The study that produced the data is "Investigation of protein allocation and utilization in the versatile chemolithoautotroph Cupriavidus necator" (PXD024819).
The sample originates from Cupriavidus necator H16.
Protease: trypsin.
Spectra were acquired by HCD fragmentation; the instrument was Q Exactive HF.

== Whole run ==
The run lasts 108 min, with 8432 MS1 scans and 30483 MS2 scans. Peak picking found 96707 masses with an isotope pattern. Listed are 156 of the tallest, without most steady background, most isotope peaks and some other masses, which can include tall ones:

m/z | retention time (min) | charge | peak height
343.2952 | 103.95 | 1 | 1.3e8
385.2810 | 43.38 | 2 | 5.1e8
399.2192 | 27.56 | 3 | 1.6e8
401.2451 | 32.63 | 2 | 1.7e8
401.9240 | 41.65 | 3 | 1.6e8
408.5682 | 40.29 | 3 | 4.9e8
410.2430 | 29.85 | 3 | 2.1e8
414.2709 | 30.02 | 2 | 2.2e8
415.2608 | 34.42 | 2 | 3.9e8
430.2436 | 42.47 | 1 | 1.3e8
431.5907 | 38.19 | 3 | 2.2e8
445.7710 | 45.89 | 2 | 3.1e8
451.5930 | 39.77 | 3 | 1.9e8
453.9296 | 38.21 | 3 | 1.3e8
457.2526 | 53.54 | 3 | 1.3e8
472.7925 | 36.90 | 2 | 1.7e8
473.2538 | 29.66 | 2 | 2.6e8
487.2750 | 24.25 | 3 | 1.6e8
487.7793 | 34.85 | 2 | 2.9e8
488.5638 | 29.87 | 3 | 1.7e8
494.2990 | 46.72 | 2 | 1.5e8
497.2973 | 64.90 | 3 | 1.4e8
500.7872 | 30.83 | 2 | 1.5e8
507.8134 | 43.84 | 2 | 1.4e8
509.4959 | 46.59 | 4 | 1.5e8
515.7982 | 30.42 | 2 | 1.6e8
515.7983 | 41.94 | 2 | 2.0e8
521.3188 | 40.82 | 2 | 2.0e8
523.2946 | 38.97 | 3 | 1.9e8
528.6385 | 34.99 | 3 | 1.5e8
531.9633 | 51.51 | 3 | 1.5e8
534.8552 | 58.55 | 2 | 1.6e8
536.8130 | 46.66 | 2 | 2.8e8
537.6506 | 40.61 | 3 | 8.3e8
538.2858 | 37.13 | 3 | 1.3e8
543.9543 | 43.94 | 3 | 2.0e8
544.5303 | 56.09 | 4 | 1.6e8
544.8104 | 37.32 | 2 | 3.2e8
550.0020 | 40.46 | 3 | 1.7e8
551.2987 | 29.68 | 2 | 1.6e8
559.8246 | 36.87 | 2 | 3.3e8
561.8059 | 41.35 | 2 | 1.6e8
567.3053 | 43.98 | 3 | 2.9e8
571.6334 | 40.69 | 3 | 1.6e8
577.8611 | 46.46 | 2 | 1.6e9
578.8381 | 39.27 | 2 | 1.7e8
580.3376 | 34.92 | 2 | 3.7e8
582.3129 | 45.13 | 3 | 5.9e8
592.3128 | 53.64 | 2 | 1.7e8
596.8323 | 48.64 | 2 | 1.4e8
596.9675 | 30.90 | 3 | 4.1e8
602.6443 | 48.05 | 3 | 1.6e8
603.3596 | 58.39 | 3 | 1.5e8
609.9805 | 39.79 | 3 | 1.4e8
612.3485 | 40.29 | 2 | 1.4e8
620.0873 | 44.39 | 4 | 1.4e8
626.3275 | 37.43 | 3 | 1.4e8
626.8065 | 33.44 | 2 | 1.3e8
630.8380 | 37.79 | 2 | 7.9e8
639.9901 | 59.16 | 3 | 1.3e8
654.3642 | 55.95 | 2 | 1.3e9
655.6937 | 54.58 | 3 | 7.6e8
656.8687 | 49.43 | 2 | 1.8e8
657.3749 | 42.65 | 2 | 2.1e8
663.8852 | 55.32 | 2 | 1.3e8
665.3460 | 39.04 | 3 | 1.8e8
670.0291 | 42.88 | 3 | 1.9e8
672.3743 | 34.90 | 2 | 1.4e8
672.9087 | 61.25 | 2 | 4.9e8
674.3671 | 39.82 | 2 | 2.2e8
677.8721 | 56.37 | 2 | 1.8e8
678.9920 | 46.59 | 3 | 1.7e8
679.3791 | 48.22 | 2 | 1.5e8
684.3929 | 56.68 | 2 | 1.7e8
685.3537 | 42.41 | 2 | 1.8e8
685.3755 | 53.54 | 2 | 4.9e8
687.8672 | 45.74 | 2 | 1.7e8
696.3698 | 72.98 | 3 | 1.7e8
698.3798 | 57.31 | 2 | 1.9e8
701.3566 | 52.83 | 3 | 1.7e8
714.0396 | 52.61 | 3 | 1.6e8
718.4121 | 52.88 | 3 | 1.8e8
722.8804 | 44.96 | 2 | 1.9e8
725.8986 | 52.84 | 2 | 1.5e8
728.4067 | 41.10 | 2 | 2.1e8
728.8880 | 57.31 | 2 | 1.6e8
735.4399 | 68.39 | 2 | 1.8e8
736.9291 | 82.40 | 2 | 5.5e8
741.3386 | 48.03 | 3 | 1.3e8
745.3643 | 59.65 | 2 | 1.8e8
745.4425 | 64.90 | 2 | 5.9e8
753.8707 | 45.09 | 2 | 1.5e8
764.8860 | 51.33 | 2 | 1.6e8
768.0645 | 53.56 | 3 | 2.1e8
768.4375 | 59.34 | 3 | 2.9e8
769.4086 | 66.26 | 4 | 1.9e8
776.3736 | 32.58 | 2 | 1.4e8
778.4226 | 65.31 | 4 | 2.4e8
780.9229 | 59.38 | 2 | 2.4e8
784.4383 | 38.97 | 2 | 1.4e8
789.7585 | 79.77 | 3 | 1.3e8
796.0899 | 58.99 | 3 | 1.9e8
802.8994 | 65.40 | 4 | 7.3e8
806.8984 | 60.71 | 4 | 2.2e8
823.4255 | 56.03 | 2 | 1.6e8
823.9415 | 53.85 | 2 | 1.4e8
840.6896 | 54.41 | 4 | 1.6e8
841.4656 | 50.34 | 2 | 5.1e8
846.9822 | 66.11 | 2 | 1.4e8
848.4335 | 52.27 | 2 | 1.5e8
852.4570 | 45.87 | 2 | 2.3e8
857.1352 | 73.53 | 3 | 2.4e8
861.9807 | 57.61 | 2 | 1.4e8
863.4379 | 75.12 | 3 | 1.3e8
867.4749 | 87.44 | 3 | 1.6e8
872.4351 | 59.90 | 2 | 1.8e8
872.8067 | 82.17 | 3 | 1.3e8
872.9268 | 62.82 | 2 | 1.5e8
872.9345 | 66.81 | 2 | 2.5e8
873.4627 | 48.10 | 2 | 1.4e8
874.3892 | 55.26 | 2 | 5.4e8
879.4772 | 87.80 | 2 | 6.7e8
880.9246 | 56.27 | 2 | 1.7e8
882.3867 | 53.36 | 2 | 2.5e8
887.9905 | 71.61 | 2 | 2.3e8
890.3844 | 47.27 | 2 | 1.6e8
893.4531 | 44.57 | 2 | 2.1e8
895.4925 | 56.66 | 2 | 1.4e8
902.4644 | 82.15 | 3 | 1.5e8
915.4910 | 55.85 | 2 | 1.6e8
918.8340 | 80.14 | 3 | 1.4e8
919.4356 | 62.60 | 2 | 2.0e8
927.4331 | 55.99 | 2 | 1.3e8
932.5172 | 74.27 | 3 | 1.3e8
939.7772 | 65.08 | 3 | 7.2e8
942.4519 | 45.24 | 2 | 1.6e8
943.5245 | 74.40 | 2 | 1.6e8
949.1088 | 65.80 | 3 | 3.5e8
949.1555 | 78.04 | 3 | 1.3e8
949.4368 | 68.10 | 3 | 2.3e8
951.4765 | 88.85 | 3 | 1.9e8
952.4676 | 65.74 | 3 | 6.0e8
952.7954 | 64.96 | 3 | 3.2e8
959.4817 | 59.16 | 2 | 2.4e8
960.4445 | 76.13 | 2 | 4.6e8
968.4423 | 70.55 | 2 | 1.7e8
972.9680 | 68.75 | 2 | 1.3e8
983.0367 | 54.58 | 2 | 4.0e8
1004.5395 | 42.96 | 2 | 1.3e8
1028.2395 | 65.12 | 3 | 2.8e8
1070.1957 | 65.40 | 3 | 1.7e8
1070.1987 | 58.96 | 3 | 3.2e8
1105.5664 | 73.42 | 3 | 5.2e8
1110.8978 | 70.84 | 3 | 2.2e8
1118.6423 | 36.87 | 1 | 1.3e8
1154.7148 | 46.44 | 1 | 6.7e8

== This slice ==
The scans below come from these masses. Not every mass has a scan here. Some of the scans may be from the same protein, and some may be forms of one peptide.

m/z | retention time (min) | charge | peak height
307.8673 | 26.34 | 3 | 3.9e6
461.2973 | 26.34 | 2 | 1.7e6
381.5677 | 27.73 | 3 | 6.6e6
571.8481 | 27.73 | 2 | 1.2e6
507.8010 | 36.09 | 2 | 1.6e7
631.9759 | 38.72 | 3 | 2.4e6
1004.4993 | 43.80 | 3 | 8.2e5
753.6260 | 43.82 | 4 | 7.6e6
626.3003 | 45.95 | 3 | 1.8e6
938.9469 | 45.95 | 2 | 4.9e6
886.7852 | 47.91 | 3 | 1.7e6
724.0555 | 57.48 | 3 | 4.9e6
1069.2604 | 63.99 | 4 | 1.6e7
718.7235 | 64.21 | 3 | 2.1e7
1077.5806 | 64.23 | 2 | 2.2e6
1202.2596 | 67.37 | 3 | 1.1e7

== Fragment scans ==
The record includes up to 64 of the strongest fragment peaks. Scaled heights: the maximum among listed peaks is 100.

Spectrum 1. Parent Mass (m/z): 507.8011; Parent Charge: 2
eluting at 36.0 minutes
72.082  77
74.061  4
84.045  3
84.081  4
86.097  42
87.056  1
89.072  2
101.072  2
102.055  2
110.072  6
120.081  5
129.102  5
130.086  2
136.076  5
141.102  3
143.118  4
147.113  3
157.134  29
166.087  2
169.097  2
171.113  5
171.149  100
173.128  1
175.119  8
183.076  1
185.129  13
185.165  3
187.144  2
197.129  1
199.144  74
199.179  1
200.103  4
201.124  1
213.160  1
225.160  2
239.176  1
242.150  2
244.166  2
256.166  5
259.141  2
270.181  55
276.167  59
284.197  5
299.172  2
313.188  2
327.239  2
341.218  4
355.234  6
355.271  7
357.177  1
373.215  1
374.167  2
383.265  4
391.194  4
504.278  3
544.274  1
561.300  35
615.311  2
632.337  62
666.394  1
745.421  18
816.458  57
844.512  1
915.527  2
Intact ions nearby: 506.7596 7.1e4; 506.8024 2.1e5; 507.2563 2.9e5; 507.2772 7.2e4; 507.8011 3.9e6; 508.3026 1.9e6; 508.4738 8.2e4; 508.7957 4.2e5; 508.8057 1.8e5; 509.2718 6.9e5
What each peak is:
72.08 → imm(V)
74.06 → imm(T)
86.10 → imm(L/I)
143.12 → int. VA-28
157.13 → int. AI-28
171.11 → int. VA
171.15 → a2
175.12 → y1
185.13 → int. AI
199.14 → b2
242.15 → int. IAG
256.17 → int. AIA
259.14 → y2-17
270.18 → b3
276.17 → y2
284.20 → int. VAI
313.19 → int. AIAG
355.23 → int. VAIA
355.27 → a4
357.18 → int. AGID
373.22 → y7(2+)
374.17 → y3-17
383.27 → b4
391.19 → y3
504.28 → y4
544.27 → y5-17
561.30 → y5
615.31 → y6-17
632.34 → y6
745.42 → y7
816.46 → y8
915.53 → y9
Call: VVAIAGIDTR (confident, 99%)
Source protein: Carbamoyl phosphate synthase small chain (carA, Q0K8X8)

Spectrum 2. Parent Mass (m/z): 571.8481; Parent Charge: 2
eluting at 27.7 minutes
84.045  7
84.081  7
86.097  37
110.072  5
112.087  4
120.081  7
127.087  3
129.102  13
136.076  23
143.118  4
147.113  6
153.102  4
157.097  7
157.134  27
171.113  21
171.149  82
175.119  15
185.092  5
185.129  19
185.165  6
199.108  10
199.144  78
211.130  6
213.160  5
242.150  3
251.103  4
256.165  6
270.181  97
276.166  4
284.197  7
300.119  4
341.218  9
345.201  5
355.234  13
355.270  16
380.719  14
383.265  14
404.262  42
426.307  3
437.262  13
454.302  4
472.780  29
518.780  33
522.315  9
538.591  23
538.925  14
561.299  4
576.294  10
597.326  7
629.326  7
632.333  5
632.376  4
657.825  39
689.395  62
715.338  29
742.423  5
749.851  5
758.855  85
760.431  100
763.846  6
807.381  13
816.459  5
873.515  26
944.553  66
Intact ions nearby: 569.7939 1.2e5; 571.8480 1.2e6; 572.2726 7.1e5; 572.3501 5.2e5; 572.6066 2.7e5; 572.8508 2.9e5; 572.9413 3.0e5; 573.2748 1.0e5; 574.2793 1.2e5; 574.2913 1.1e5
Against scan 1, this peptide measures about 128.09 Da heavier. Shared peaks include scan 1's b2, b3 and b4. Shifted by that mass: that scan's y2 to 404.26 (y3 here), y4 to 632.38 (y5 here), y5 to 689.40 (y6 here), y6 to 760.43 (y7 here), y7 to 873.52 (y8 here).
What each peak is:
84.08 → imm(K-17)
86.10 → imm(L/I)
112.09 → imm(R-17)
129.10 → y1-18
143.12 → int. VA-28
147.11 → y1
157.13 → int. AI-28
171.11 → int. VA
171.15 → a2
185.13 → int. AI
199.14 → b2
242.15 → int. IAG
256.17 → int. AIA
270.18 → b3
284.20 → int. VAI
345.20 → y6(2+)
355.23 → int. VAIA
355.27 → a4
380.72 → y7(2+)
383.27 → b4
404.26 → y3
426.31 → a5
437.26 → y8(2+)
454.30 → b5
472.78 → y9(2+)
522.32 → y10(2+)
632.38 → y5
689.40 → y6
742.42 → y7-18
760.43 → y7
873.52 → y8
944.55 → y9
Call: VVAIAGIDTRK (confident, 99%)
Source protein: Carbamoyl phosphate synthase small chain (carA, Q0K8X8)

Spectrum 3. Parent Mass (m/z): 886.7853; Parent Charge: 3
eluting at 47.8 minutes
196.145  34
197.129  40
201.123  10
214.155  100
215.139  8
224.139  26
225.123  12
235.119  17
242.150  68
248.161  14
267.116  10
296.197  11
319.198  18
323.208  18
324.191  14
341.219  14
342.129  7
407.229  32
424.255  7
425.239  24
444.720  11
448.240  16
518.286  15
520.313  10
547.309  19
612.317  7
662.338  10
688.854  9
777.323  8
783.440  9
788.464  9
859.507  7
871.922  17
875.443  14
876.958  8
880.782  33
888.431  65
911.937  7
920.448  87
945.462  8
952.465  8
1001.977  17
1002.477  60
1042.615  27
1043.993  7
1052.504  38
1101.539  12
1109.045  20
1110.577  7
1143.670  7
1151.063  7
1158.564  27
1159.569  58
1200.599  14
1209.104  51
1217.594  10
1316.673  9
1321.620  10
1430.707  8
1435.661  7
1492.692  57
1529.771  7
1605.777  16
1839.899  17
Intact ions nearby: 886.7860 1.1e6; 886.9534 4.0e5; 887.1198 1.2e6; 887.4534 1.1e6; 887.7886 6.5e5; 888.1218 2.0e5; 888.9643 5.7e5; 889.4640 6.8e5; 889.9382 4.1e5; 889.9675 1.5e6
What each peak is:
197.13 → int. TL-18
201.12 → int. VT
214.16 → a2
215.14 → int. TL
224.14 → b2-18
225.12 → b2-17
235.12 → int. PH
242.15 → b2
248.16 → y2
319.20 → y3
323.21 → b3-18
324.19 → b3-17
341.22 → b3
342.13 → int. PED
424.26 → b4-18
425.24 → b4-17
444.72 → y8(2+)
448.24 → y4
518.29 → b9-18(2+)
547.31 → y5
662.34 → y6
871.92 → y16(2+)
876.96 → b16-18(2+)
880.78 → parent-18(3+)
888.43 → y8
911.94 → y17-17(2+)
920.45 → y17(2+)
1001.98 → y18(2+)
1002.48 → y9
1043.99 → y19-17(2+)
1052.50 → y19(2+)
1101.54 → y10
1109.05 → y20(2+)
1151.06 → y21-17(2+)
1158.56 → y11
1159.57 → y21(2+)
1200.60 → y22-17(2+)
1209.10 → y22(2+)
1321.62 → y12
1435.66 → y13
1492.69 → y14
1605.78 → y15
1839.90 → y17
Call: QIVTLTYPHIGNYGVNPEDVEATK (confident, 99%)
Source protein: Carbamoyl phosphate synthase small chain (carA, Q0K8X8)

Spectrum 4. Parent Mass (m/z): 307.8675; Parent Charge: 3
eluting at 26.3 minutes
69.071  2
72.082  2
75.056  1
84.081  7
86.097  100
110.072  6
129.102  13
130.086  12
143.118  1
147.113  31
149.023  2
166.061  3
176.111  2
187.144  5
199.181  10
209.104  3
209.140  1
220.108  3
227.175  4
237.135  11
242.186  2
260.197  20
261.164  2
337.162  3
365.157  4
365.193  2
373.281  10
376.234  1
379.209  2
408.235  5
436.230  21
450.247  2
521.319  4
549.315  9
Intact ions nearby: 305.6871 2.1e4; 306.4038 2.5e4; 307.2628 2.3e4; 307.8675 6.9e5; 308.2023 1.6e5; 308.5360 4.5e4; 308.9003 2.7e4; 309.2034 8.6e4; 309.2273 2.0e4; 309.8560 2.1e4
What each peak is:
72.08 → imm(V)
84.08 → imm(K-17)
86.10 → imm(L/I)
110.07 → imm(H)
129.10 → y1-18
130.09 → y1-17
147.11 → y1
187.14 → y3(2+)
199.18 → int. LI-28
209.10 → int. HA
209.14 → a2
227.18 → int. LI
237.14 → b2
242.19 → y2-18
260.20 → y2
337.16 → int. HAAG
373.28 → y3
379.21 → b4
408.24 → a5
436.23 → b5
521.32 → a6
549.32 → b6
Call: VHAAGLIIK (confident, 99%)
Source protein: Carbamoyl phosphate synthase small chain (carA, Q0K8X8)

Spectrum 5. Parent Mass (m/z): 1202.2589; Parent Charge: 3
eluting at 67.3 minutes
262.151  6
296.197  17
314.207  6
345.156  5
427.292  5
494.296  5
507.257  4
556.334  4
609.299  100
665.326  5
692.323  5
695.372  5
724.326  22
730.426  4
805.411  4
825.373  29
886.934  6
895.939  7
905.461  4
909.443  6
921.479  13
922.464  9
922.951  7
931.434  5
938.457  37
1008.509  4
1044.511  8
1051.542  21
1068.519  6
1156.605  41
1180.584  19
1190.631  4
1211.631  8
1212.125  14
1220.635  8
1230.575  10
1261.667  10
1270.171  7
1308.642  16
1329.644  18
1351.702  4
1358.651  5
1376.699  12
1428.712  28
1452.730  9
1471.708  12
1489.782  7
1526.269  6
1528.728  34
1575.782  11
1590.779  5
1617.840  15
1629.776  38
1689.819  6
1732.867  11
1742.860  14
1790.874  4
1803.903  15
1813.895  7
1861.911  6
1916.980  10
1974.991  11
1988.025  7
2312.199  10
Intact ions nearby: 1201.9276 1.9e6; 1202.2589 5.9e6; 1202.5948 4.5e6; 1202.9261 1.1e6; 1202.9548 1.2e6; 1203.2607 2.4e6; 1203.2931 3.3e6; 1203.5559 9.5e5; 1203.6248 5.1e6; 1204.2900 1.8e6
What each peak is:
262.15 → y2
609.30 → y5
665.33 → b14(2+)
724.33 → y6
825.37 → y7
886.93 → b18-18(2+)
895.94 → b18(2+)
922.95 → b19-17(2+)
931.43 → b10
938.46 → y8
1044.51 → b11
1051.54 → y9
1180.58 → y10
1230.58 → b13
1308.64 → y11
1329.64 → b14
1428.71 → b15
1471.71 → y12
1528.73 → y13
1575.78 → b16
1629.78 → y14
1689.82 → b17
1742.86 → y15
1790.87 → b18
1813.90 → y16
1861.91 → b19
1974.99 → b20
Call: GYSIGASGHTIGEVVFNTAITGYQEILTDPSYSR picked at isotope +1 (confident, 99%)
Source protein: Carbamoyl phosphate synthase small chain (carA, Q0K8X8)

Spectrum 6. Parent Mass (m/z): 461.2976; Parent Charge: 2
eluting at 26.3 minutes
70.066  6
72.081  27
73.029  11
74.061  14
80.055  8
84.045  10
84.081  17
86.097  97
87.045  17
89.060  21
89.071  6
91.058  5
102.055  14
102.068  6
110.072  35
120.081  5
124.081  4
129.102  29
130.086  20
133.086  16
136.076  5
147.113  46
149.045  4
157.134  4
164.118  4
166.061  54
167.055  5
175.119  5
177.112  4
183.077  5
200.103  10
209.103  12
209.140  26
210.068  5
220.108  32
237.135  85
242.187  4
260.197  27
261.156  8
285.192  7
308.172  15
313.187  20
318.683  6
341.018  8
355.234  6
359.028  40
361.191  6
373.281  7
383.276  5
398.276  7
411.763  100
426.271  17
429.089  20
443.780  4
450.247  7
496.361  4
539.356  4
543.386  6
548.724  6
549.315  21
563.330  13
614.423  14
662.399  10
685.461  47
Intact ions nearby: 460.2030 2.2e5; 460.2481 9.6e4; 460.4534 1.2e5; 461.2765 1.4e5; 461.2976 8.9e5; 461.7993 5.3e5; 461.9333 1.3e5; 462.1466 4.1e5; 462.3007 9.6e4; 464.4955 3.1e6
Same neutral mass as scan 4, at another charge and at about the same time. Recurring here: scan 4's b2, b6, y1, y2 and y3.
What each peak is:
72.08 → imm(V)
84.08 → imm(K-17)
86.10 → imm(L/I)
110.07 → imm(H)
129.10 → y1-18
130.09 → y1-17
147.11 → y1
200.10 → int. AAG
209.10 → int. HA
209.14 → a2
237.14 → b2
242.19 → y2-18
260.20 → y2
308.17 → b3
313.19 → int. AAGL
355.23 → int. AGLI
373.28 → y3
411.76 → y8(2+)
543.39 → y5
549.32 → b6
614.42 → y6
662.40 → b7
685.46 → y7
Call: VHAAGLIIK (confident, 99%)
Source protein: Carbamoyl phosphate synthase small chain (carA, Q0K8X8)

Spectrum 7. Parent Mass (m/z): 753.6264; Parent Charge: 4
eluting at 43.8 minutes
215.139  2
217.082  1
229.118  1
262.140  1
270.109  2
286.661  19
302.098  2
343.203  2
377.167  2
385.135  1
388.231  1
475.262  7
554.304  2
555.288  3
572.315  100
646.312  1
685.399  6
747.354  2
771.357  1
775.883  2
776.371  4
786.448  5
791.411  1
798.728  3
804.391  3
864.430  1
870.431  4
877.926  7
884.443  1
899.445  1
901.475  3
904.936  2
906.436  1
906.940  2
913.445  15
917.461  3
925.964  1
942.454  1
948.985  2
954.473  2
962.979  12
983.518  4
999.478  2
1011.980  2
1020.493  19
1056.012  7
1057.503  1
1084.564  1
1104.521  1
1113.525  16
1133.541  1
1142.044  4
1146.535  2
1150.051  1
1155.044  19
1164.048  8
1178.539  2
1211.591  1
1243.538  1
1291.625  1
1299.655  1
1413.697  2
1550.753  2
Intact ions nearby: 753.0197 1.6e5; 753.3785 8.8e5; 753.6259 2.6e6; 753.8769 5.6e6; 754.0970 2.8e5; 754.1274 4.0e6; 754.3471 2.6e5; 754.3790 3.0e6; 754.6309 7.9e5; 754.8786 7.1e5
What each peak is:
215.14 → int. IT
217.08 → int. DT
229.12 → b2
286.66 → y5(2+)
302.10 → int. DAD
343.20 → y6(2+)
388.23 → y3
475.26 → y4
554.30 → y5-18
555.29 → y5-17
572.32 → y5
685.40 → y6
771.36 → b7
775.88 → b14(2+)
776.37 → b22(3+)
786.45 → y7
804.39 → b15(2+)
870.43 → b8
877.93 → b16(2+)
884.44 → y8-17
901.48 → y8
904.94 → b17-17(2+)
913.45 → b17(2+)
954.47 → b18-17(2+)
962.98 → b18(2+)
983.52 → b9
1011.98 → b19-17(2+)
1020.49 → b19(2+)
1056.01 → b20(2+)
1084.56 → b10
1104.52 → b21-18(2+)
1113.53 → b21(2+)
1155.04 → b22-18(2+)
1164.05 → b22(2+)
1211.59 → b23-18(2+)
1299.66 → b12
1413.70 → b13
1550.75 → b14
Call: DLDDGRVVITSQNHGFAVDADTLPSNVR (confident, 99%)
Source protein: Carbamoyl phosphate synthase small chain (carA, Q0K8X8)

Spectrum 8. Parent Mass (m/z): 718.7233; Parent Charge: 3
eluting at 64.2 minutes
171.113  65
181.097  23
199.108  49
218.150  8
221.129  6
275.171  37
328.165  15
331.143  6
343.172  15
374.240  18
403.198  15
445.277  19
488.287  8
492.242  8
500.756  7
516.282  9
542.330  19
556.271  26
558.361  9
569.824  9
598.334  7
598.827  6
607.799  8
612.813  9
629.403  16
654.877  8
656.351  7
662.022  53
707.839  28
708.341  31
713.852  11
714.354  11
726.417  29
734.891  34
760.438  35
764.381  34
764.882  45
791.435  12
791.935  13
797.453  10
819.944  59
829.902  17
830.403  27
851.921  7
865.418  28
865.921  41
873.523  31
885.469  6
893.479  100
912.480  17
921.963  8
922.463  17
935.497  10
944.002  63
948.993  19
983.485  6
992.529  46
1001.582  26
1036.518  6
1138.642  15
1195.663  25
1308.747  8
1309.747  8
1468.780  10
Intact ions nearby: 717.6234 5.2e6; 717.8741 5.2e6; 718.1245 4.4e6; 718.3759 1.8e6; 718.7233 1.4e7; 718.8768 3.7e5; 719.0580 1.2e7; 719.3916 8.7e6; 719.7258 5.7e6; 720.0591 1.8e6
What each peak is:
171.11 → b2
181.10 → int. PT-18
199.11 → int. PT
218.15 → y2
275.17 → y3
331.14 → int. GIC[Carbamidomethyl]
374.24 → y4
403.20 → int. PTFG
445.28 → y5
488.29 → a5
516.28 → b5
558.36 → y6
569.82 → y11(2+)
598.33 → y12(2+)
629.40 → y7
654.88 → y13(2+)
662.02 → y19(3+)
734.89 → y14(2+)
760.44 → y8
791.44 → y15(2+)
791.94 → y15(2+) isotope
819.94 → y16(2+)
873.52 → y9
893.48 → y17(2+)
935.50 → y18-17(2+)
944.00 → y18(2+)
992.53 → y19(2+)
1001.58 → y10
1138.64 → y11
1195.66 → y12
1308.75 → y13
1309.75 → y13 isotope
1468.78 → y14
Call: GIPTFGIC[Carbamidomethyl]LGHQIMALAVGAK (confident, 99%)
Source protein: Carbamoyl phosphate synthase small chain (carA, Q0K8X8)

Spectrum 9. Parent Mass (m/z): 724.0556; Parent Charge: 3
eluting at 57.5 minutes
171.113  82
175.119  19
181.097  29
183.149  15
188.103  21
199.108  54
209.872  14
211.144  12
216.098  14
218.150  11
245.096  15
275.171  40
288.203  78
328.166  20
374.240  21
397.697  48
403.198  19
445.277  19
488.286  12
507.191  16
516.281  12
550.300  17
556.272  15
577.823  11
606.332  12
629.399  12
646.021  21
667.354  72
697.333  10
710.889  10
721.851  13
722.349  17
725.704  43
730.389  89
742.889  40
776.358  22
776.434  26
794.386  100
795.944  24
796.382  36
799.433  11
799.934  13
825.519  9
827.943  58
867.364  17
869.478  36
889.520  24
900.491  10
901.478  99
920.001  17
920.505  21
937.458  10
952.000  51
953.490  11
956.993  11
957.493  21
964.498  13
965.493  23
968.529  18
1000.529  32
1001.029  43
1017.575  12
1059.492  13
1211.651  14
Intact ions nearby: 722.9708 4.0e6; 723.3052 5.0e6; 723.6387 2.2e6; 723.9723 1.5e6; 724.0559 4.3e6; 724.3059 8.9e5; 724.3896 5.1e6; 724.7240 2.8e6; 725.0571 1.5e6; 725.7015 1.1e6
Relative to scan 8, this peptide measures about 16.00 Da heavier. Shared peaks include scan 8's b2, b5, y2, y3, y4, y5 and y7. Moved by the same mass, divided by the ion's charge: that scan's y8 to 776.43, y9 to 889.52, y10 to 1017.58, y11(2+) to 577.82, y12 to 1211.65.
What each peak is:
171.11 → b2
218.15 → y2
275.17 → y3
374.24 → y4
403.20 → int. PTFG
445.28 → y5
488.29 → a5
516.28 → b5
577.82 → y11(2+)
606.33 → y12(2+)
629.40 → y7
667.35 → y19(3+)
710.89 → y14-64(2+)
742.89 → y14(2+)
776.43 → y8
795.94 → y16-64(2+)
799.43 → y15(2+)
799.93 → y15(2+) isotope
825.52 → y9-64
827.94 → y16(2+)
869.48 → y17-64(2+)
889.52 → y9
901.48 → y17(2+)
920.00 → y18-64(2+)
920.51 → y18-64(2+) isotope
952.00 → y18(2+)
968.53 → y19-64(2+)
1000.53 → y19(2+)
1001.03 → y19(2+) isotope
1017.58 → y10
1211.65 → y12
Call: GIPTFGIC[Carbamidomethyl]LGHQIM[Oxidation]ALAVGAK (confident, 99%)
Source protein: Carbamoyl phosphate synthase small chain (carA, Q0K8X8)

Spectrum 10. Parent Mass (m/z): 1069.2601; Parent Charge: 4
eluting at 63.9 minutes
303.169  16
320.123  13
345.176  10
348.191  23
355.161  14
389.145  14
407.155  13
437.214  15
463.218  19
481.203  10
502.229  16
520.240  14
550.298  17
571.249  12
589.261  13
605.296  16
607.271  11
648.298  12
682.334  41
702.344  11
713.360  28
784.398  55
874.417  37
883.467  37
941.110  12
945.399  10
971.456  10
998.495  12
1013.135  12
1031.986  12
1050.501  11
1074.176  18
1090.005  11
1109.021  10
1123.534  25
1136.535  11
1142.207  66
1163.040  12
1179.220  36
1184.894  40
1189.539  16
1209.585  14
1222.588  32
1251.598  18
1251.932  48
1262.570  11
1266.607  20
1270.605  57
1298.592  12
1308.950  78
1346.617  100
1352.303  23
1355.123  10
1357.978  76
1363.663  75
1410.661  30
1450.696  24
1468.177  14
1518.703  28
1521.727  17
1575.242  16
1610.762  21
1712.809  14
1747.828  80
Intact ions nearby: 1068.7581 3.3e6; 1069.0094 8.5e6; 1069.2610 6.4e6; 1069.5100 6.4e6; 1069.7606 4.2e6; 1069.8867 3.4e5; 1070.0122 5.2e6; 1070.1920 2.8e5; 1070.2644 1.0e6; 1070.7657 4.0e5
What each peak is:
320.12 → int. FDG
345.18 → int. TDK
348.19 → b3
407.16 → int. FDGS
437.21 → y3
463.22 → b4
481.20 → int. PGPND
502.23 → b5-18
520.24 → b5
550.30 → y4
589.26 → b6-18
605.30 → y10(2+)
607.27 → b6
682.33 → y12(2+)
702.34 → b7-18
713.36 → y5
784.40 → y6
874.42 → y16(2+)
883.47 → y7
971.46 → y18(2+)
998.50 → y8
1050.50 → y28(3+)
1074.18 → y29(3+)
1109.02 → y20(2+)
1123.53 → b11
1142.21 → y31(3+)
1184.89 → y32(3+)
1209.59 → y10
1222.59 → y33(3+)
1251.60 → y34(3+)
1251.93 → y34(3+) isotope
1262.57 → y22(2+)
1266.61 → y11
1270.61 → y35(3+)
1308.95 → y36(3+)
1346.62 → y24(2+)
1357.98 → y37(3+)
1363.66 → y12
1410.66 → y25(2+)
1450.70 → y13
1468.18 → y26(2+)
1518.70 → y27(2+)
1521.73 → y14
1575.24 → y28(2+)
1610.76 → y29(2+)
1712.81 → y31(2+)
1747.83 → y16
Call: SLFDGSLQGFALTDKPAFC[Carbamidomethyl]FQGHPEASPGPNDVAYLFDR picked at isotope +2 (confident, 99%)
Source protein: Carbamoyl phosphate synthase small chain (carA, Q0K8X8)

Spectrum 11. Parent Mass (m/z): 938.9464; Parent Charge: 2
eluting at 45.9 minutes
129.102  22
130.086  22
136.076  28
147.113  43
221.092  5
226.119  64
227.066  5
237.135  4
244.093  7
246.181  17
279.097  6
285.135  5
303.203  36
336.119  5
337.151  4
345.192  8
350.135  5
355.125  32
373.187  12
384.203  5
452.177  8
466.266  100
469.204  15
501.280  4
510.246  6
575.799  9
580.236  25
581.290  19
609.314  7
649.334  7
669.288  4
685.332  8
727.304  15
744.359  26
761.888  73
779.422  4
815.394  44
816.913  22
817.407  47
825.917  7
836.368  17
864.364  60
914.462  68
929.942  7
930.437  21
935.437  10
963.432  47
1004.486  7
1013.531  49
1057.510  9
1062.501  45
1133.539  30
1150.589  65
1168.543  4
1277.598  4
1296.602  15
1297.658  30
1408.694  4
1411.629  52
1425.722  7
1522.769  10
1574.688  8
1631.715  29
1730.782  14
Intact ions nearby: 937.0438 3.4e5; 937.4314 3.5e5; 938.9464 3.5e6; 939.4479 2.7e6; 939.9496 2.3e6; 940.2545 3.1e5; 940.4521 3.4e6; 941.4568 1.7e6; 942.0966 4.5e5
What each peak is:
129.10 → y1-18
130.09 → y1-17
136.08 → imm(Y)
147.11 → y1
221.09 → int. YG
226.12 → int. QP
227.07 → b2
237.14 → int. HV
244.09 → int. DQ
246.18 → y2
279.10 → int. YD
285.14 → int. FH
303.20 → y3
336.12 → int. DYG
350.14 → int. AYD
355.13 → b3
373.19 → int. PQF
384.20 → int. FHV
452.18 → b4
466.27 → y4
469.20 → int. DQPQ
510.25 → int. PQFH
575.80 → y10(2+)
580.24 → b5
581.29 → y5
609.31 → int. PQFHV
649.33 → y11(2+)
727.30 → b6
744.36 → y6
761.89 → y13(2+)
815.39 → y7
816.91 → y14-18(2+)
817.41 → y14-17(2+)
825.92 → y14(2+)
836.37 → a7
864.36 → b7
914.46 → y8
929.94 → parent-18(2+)
930.44 → parent-17(2+)
935.44 → a8
963.43 → b8
1013.53 → y9
1062.50 → b9
1133.54 → b10
1150.59 → y10
1296.60 → b11
1297.66 → y11
1408.69 → y12-17
1411.63 → b12
1425.72 → y12
1522.77 → y13
1574.69 → b13
1631.72 → b14
1730.78 → b15
Call: [Gln->pyro-Glu]-QDQPQFHVVAYDYGVK (confident, 99%)
Source protein: Carbamoyl phosphate synthase small chain (carA, Q0K8X8)

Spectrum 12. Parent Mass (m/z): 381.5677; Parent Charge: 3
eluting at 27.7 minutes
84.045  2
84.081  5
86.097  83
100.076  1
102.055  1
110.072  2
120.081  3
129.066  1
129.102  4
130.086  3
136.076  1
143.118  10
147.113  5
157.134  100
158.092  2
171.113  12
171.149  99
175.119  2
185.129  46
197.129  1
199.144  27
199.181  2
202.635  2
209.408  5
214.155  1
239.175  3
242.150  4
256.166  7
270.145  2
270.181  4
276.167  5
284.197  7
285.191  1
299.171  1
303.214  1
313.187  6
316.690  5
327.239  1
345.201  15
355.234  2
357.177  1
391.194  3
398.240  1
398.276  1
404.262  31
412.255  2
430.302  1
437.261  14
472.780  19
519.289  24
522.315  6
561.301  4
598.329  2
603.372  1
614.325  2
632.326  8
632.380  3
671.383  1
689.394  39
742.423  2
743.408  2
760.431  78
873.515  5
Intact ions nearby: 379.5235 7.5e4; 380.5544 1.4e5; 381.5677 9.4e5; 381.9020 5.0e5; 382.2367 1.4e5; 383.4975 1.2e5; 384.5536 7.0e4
Same neutral mass as scan 2, at another charge and at about the same time. Shared peaks include that scan's y3, y6, y6(2+), y7, y8, y8(2+), y9(2+) and y10(2+).
What each peak is:
84.08 → imm(K-17)
86.10 → imm(L/I)
129.07 → int. AG
129.10 → y1-18
130.09 → y1-17
143.12 → int. VA-28
147.11 → y1
157.13 → int. AI-28
171.11 → int. VA
171.15 → a2
185.13 → int. AI
199.14 → b2
202.64 → y3(2+)
242.15 → int. IAG
256.17 → int. AIA
270.18 → b3
284.20 → int. VAI
303.21 → y2
313.19 → int. AIAG
316.69 → y5(2+)
345.20 → y6(2+)
355.23 → int. VAIA
357.18 → int. AGID
404.26 → y3
437.26 → y8(2+)
472.78 → y9(2+)
519.29 → y4
522.32 → y10(2+)
671.38 → y6-18
689.39 → y6
742.42 → y7-18
743.41 → y7-17
760.43 → y7
873.52 → y8
Call: VVAIAGIDTRK (confident, 99%)
Source protein: Carbamoyl phosphate synthase small chain (carA, Q0K8X8)

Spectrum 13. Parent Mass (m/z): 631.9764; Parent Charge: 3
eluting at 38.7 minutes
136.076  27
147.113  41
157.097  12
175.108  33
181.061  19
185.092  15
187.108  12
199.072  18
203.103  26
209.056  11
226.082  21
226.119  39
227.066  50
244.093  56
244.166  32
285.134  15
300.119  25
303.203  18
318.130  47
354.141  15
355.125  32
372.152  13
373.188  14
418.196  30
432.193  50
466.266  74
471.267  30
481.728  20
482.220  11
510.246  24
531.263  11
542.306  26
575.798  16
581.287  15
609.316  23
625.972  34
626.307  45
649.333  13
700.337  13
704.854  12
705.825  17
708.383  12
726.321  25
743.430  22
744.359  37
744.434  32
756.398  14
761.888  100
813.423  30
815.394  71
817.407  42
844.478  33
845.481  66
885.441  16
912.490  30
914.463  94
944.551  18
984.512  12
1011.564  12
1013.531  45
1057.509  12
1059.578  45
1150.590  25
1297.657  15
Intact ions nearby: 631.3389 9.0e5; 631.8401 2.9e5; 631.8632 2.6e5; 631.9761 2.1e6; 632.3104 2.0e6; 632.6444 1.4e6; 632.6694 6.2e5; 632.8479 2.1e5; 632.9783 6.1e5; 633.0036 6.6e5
Against scan 11, this peptide measures about 17.03 Da heavier. The peaks in common include scan 11's y7, y8, y9, y10, y10(2+), y11, y11(2+) and y13(2+). Shifted by that mass: scan 11's b2 to 244.09, b3 to 372.15.
What each peak is:
136.08 → imm(Y)
147.11 → y1
157.10 → int. GV
226.08 → b2-18
226.12 → int. QP
227.07 → b2-17
244.09 → b2
285.13 → int. FH
303.20 → y3
354.14 → b3-18
355.13 → b3-17
372.15 → b3
373.19 → int. PQF
432.19 → b7-18(2+)
466.27 → y4
481.73 → b8-18(2+)
482.22 → b8-17(2+)
510.25 → int. PQFH
531.26 → b9-18(2+)
575.80 → y10(2+)
609.32 → int. PQFHV
625.97 → parent-18(3+)
626.31 → parent-17(3+)
649.33 → y11(2+)
704.85 → y12-17(2+)
705.83 → b12-18(2+)
708.38 → int. PQFHVV
726.32 → b6-18
744.36 → y6
761.89 → y13(2+)
815.39 → y7
817.41 → y14-17(2+)
914.46 → y8
1013.53 → y9
1150.59 → y10
1297.66 → y11
Call: QDQPQFHVVAYDYGVK (confident, 99%)
Source protein: Carbamoyl phosphate synthase small chain (carA, Q0K8X8)

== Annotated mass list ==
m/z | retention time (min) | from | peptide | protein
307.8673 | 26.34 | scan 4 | VHAAGLIIK | carA
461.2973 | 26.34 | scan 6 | VHAAGLIIK | carA
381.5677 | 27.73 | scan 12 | VVAIAGIDTRK | carA
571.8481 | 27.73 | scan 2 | VVAIAGIDTRK | carA
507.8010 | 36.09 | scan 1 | VVAIAGIDTR | carA
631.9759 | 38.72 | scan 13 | QDQPQFHVVAYDYGVK | carA
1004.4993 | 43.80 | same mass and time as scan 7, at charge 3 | DLDDGRVVITSQNHGFAVDADTLPSNVR | carA
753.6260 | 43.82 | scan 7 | DLDDGRVVITSQNHGFAVDADTLPSNVR | carA
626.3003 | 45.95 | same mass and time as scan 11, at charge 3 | [Gln->pyro-Glu]-QDQPQFHVVAYDYGVK | carA
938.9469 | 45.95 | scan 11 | [Gln->pyro-Glu]-QDQPQFHVVAYDYGVK | carA
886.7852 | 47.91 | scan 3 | QIVTLTYPHIGNYGVNPEDVEATK | carA
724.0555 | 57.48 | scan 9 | GIPTFGIC[Carbamidomethyl]LGHQIM[Oxidation]ALAVGAK | carA
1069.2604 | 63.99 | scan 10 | SLFDGSLQGFALTDKPAFC[Carbamidomethyl]FQGHPEASPGPNDVAYLFDR picked at isotope +2 | carA
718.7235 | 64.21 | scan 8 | GIPTFGIC[Carbamidomethyl]LGHQIMALAVGAK | carA
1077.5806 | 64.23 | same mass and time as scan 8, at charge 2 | GIPTFGIC[Carbamidomethyl]LGHQIMALAVGAK | carA
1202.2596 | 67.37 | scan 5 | GYSIGASGHTIGEVVFNTAITGYQEILTDPSYSR picked at isotope +1 | carA

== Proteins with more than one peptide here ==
- Scans 1, 2, 3, 4, 5, 6, 7, 8, 9, 10, 11, 12 and 13: 9 peptides of Carbamoyl phosphate synthase small chain (carA, Q0K8X8). These scans cover residues 20-86, 110-120, 186-201, 261-281, 298-325 and 330-368 of its 378 residues.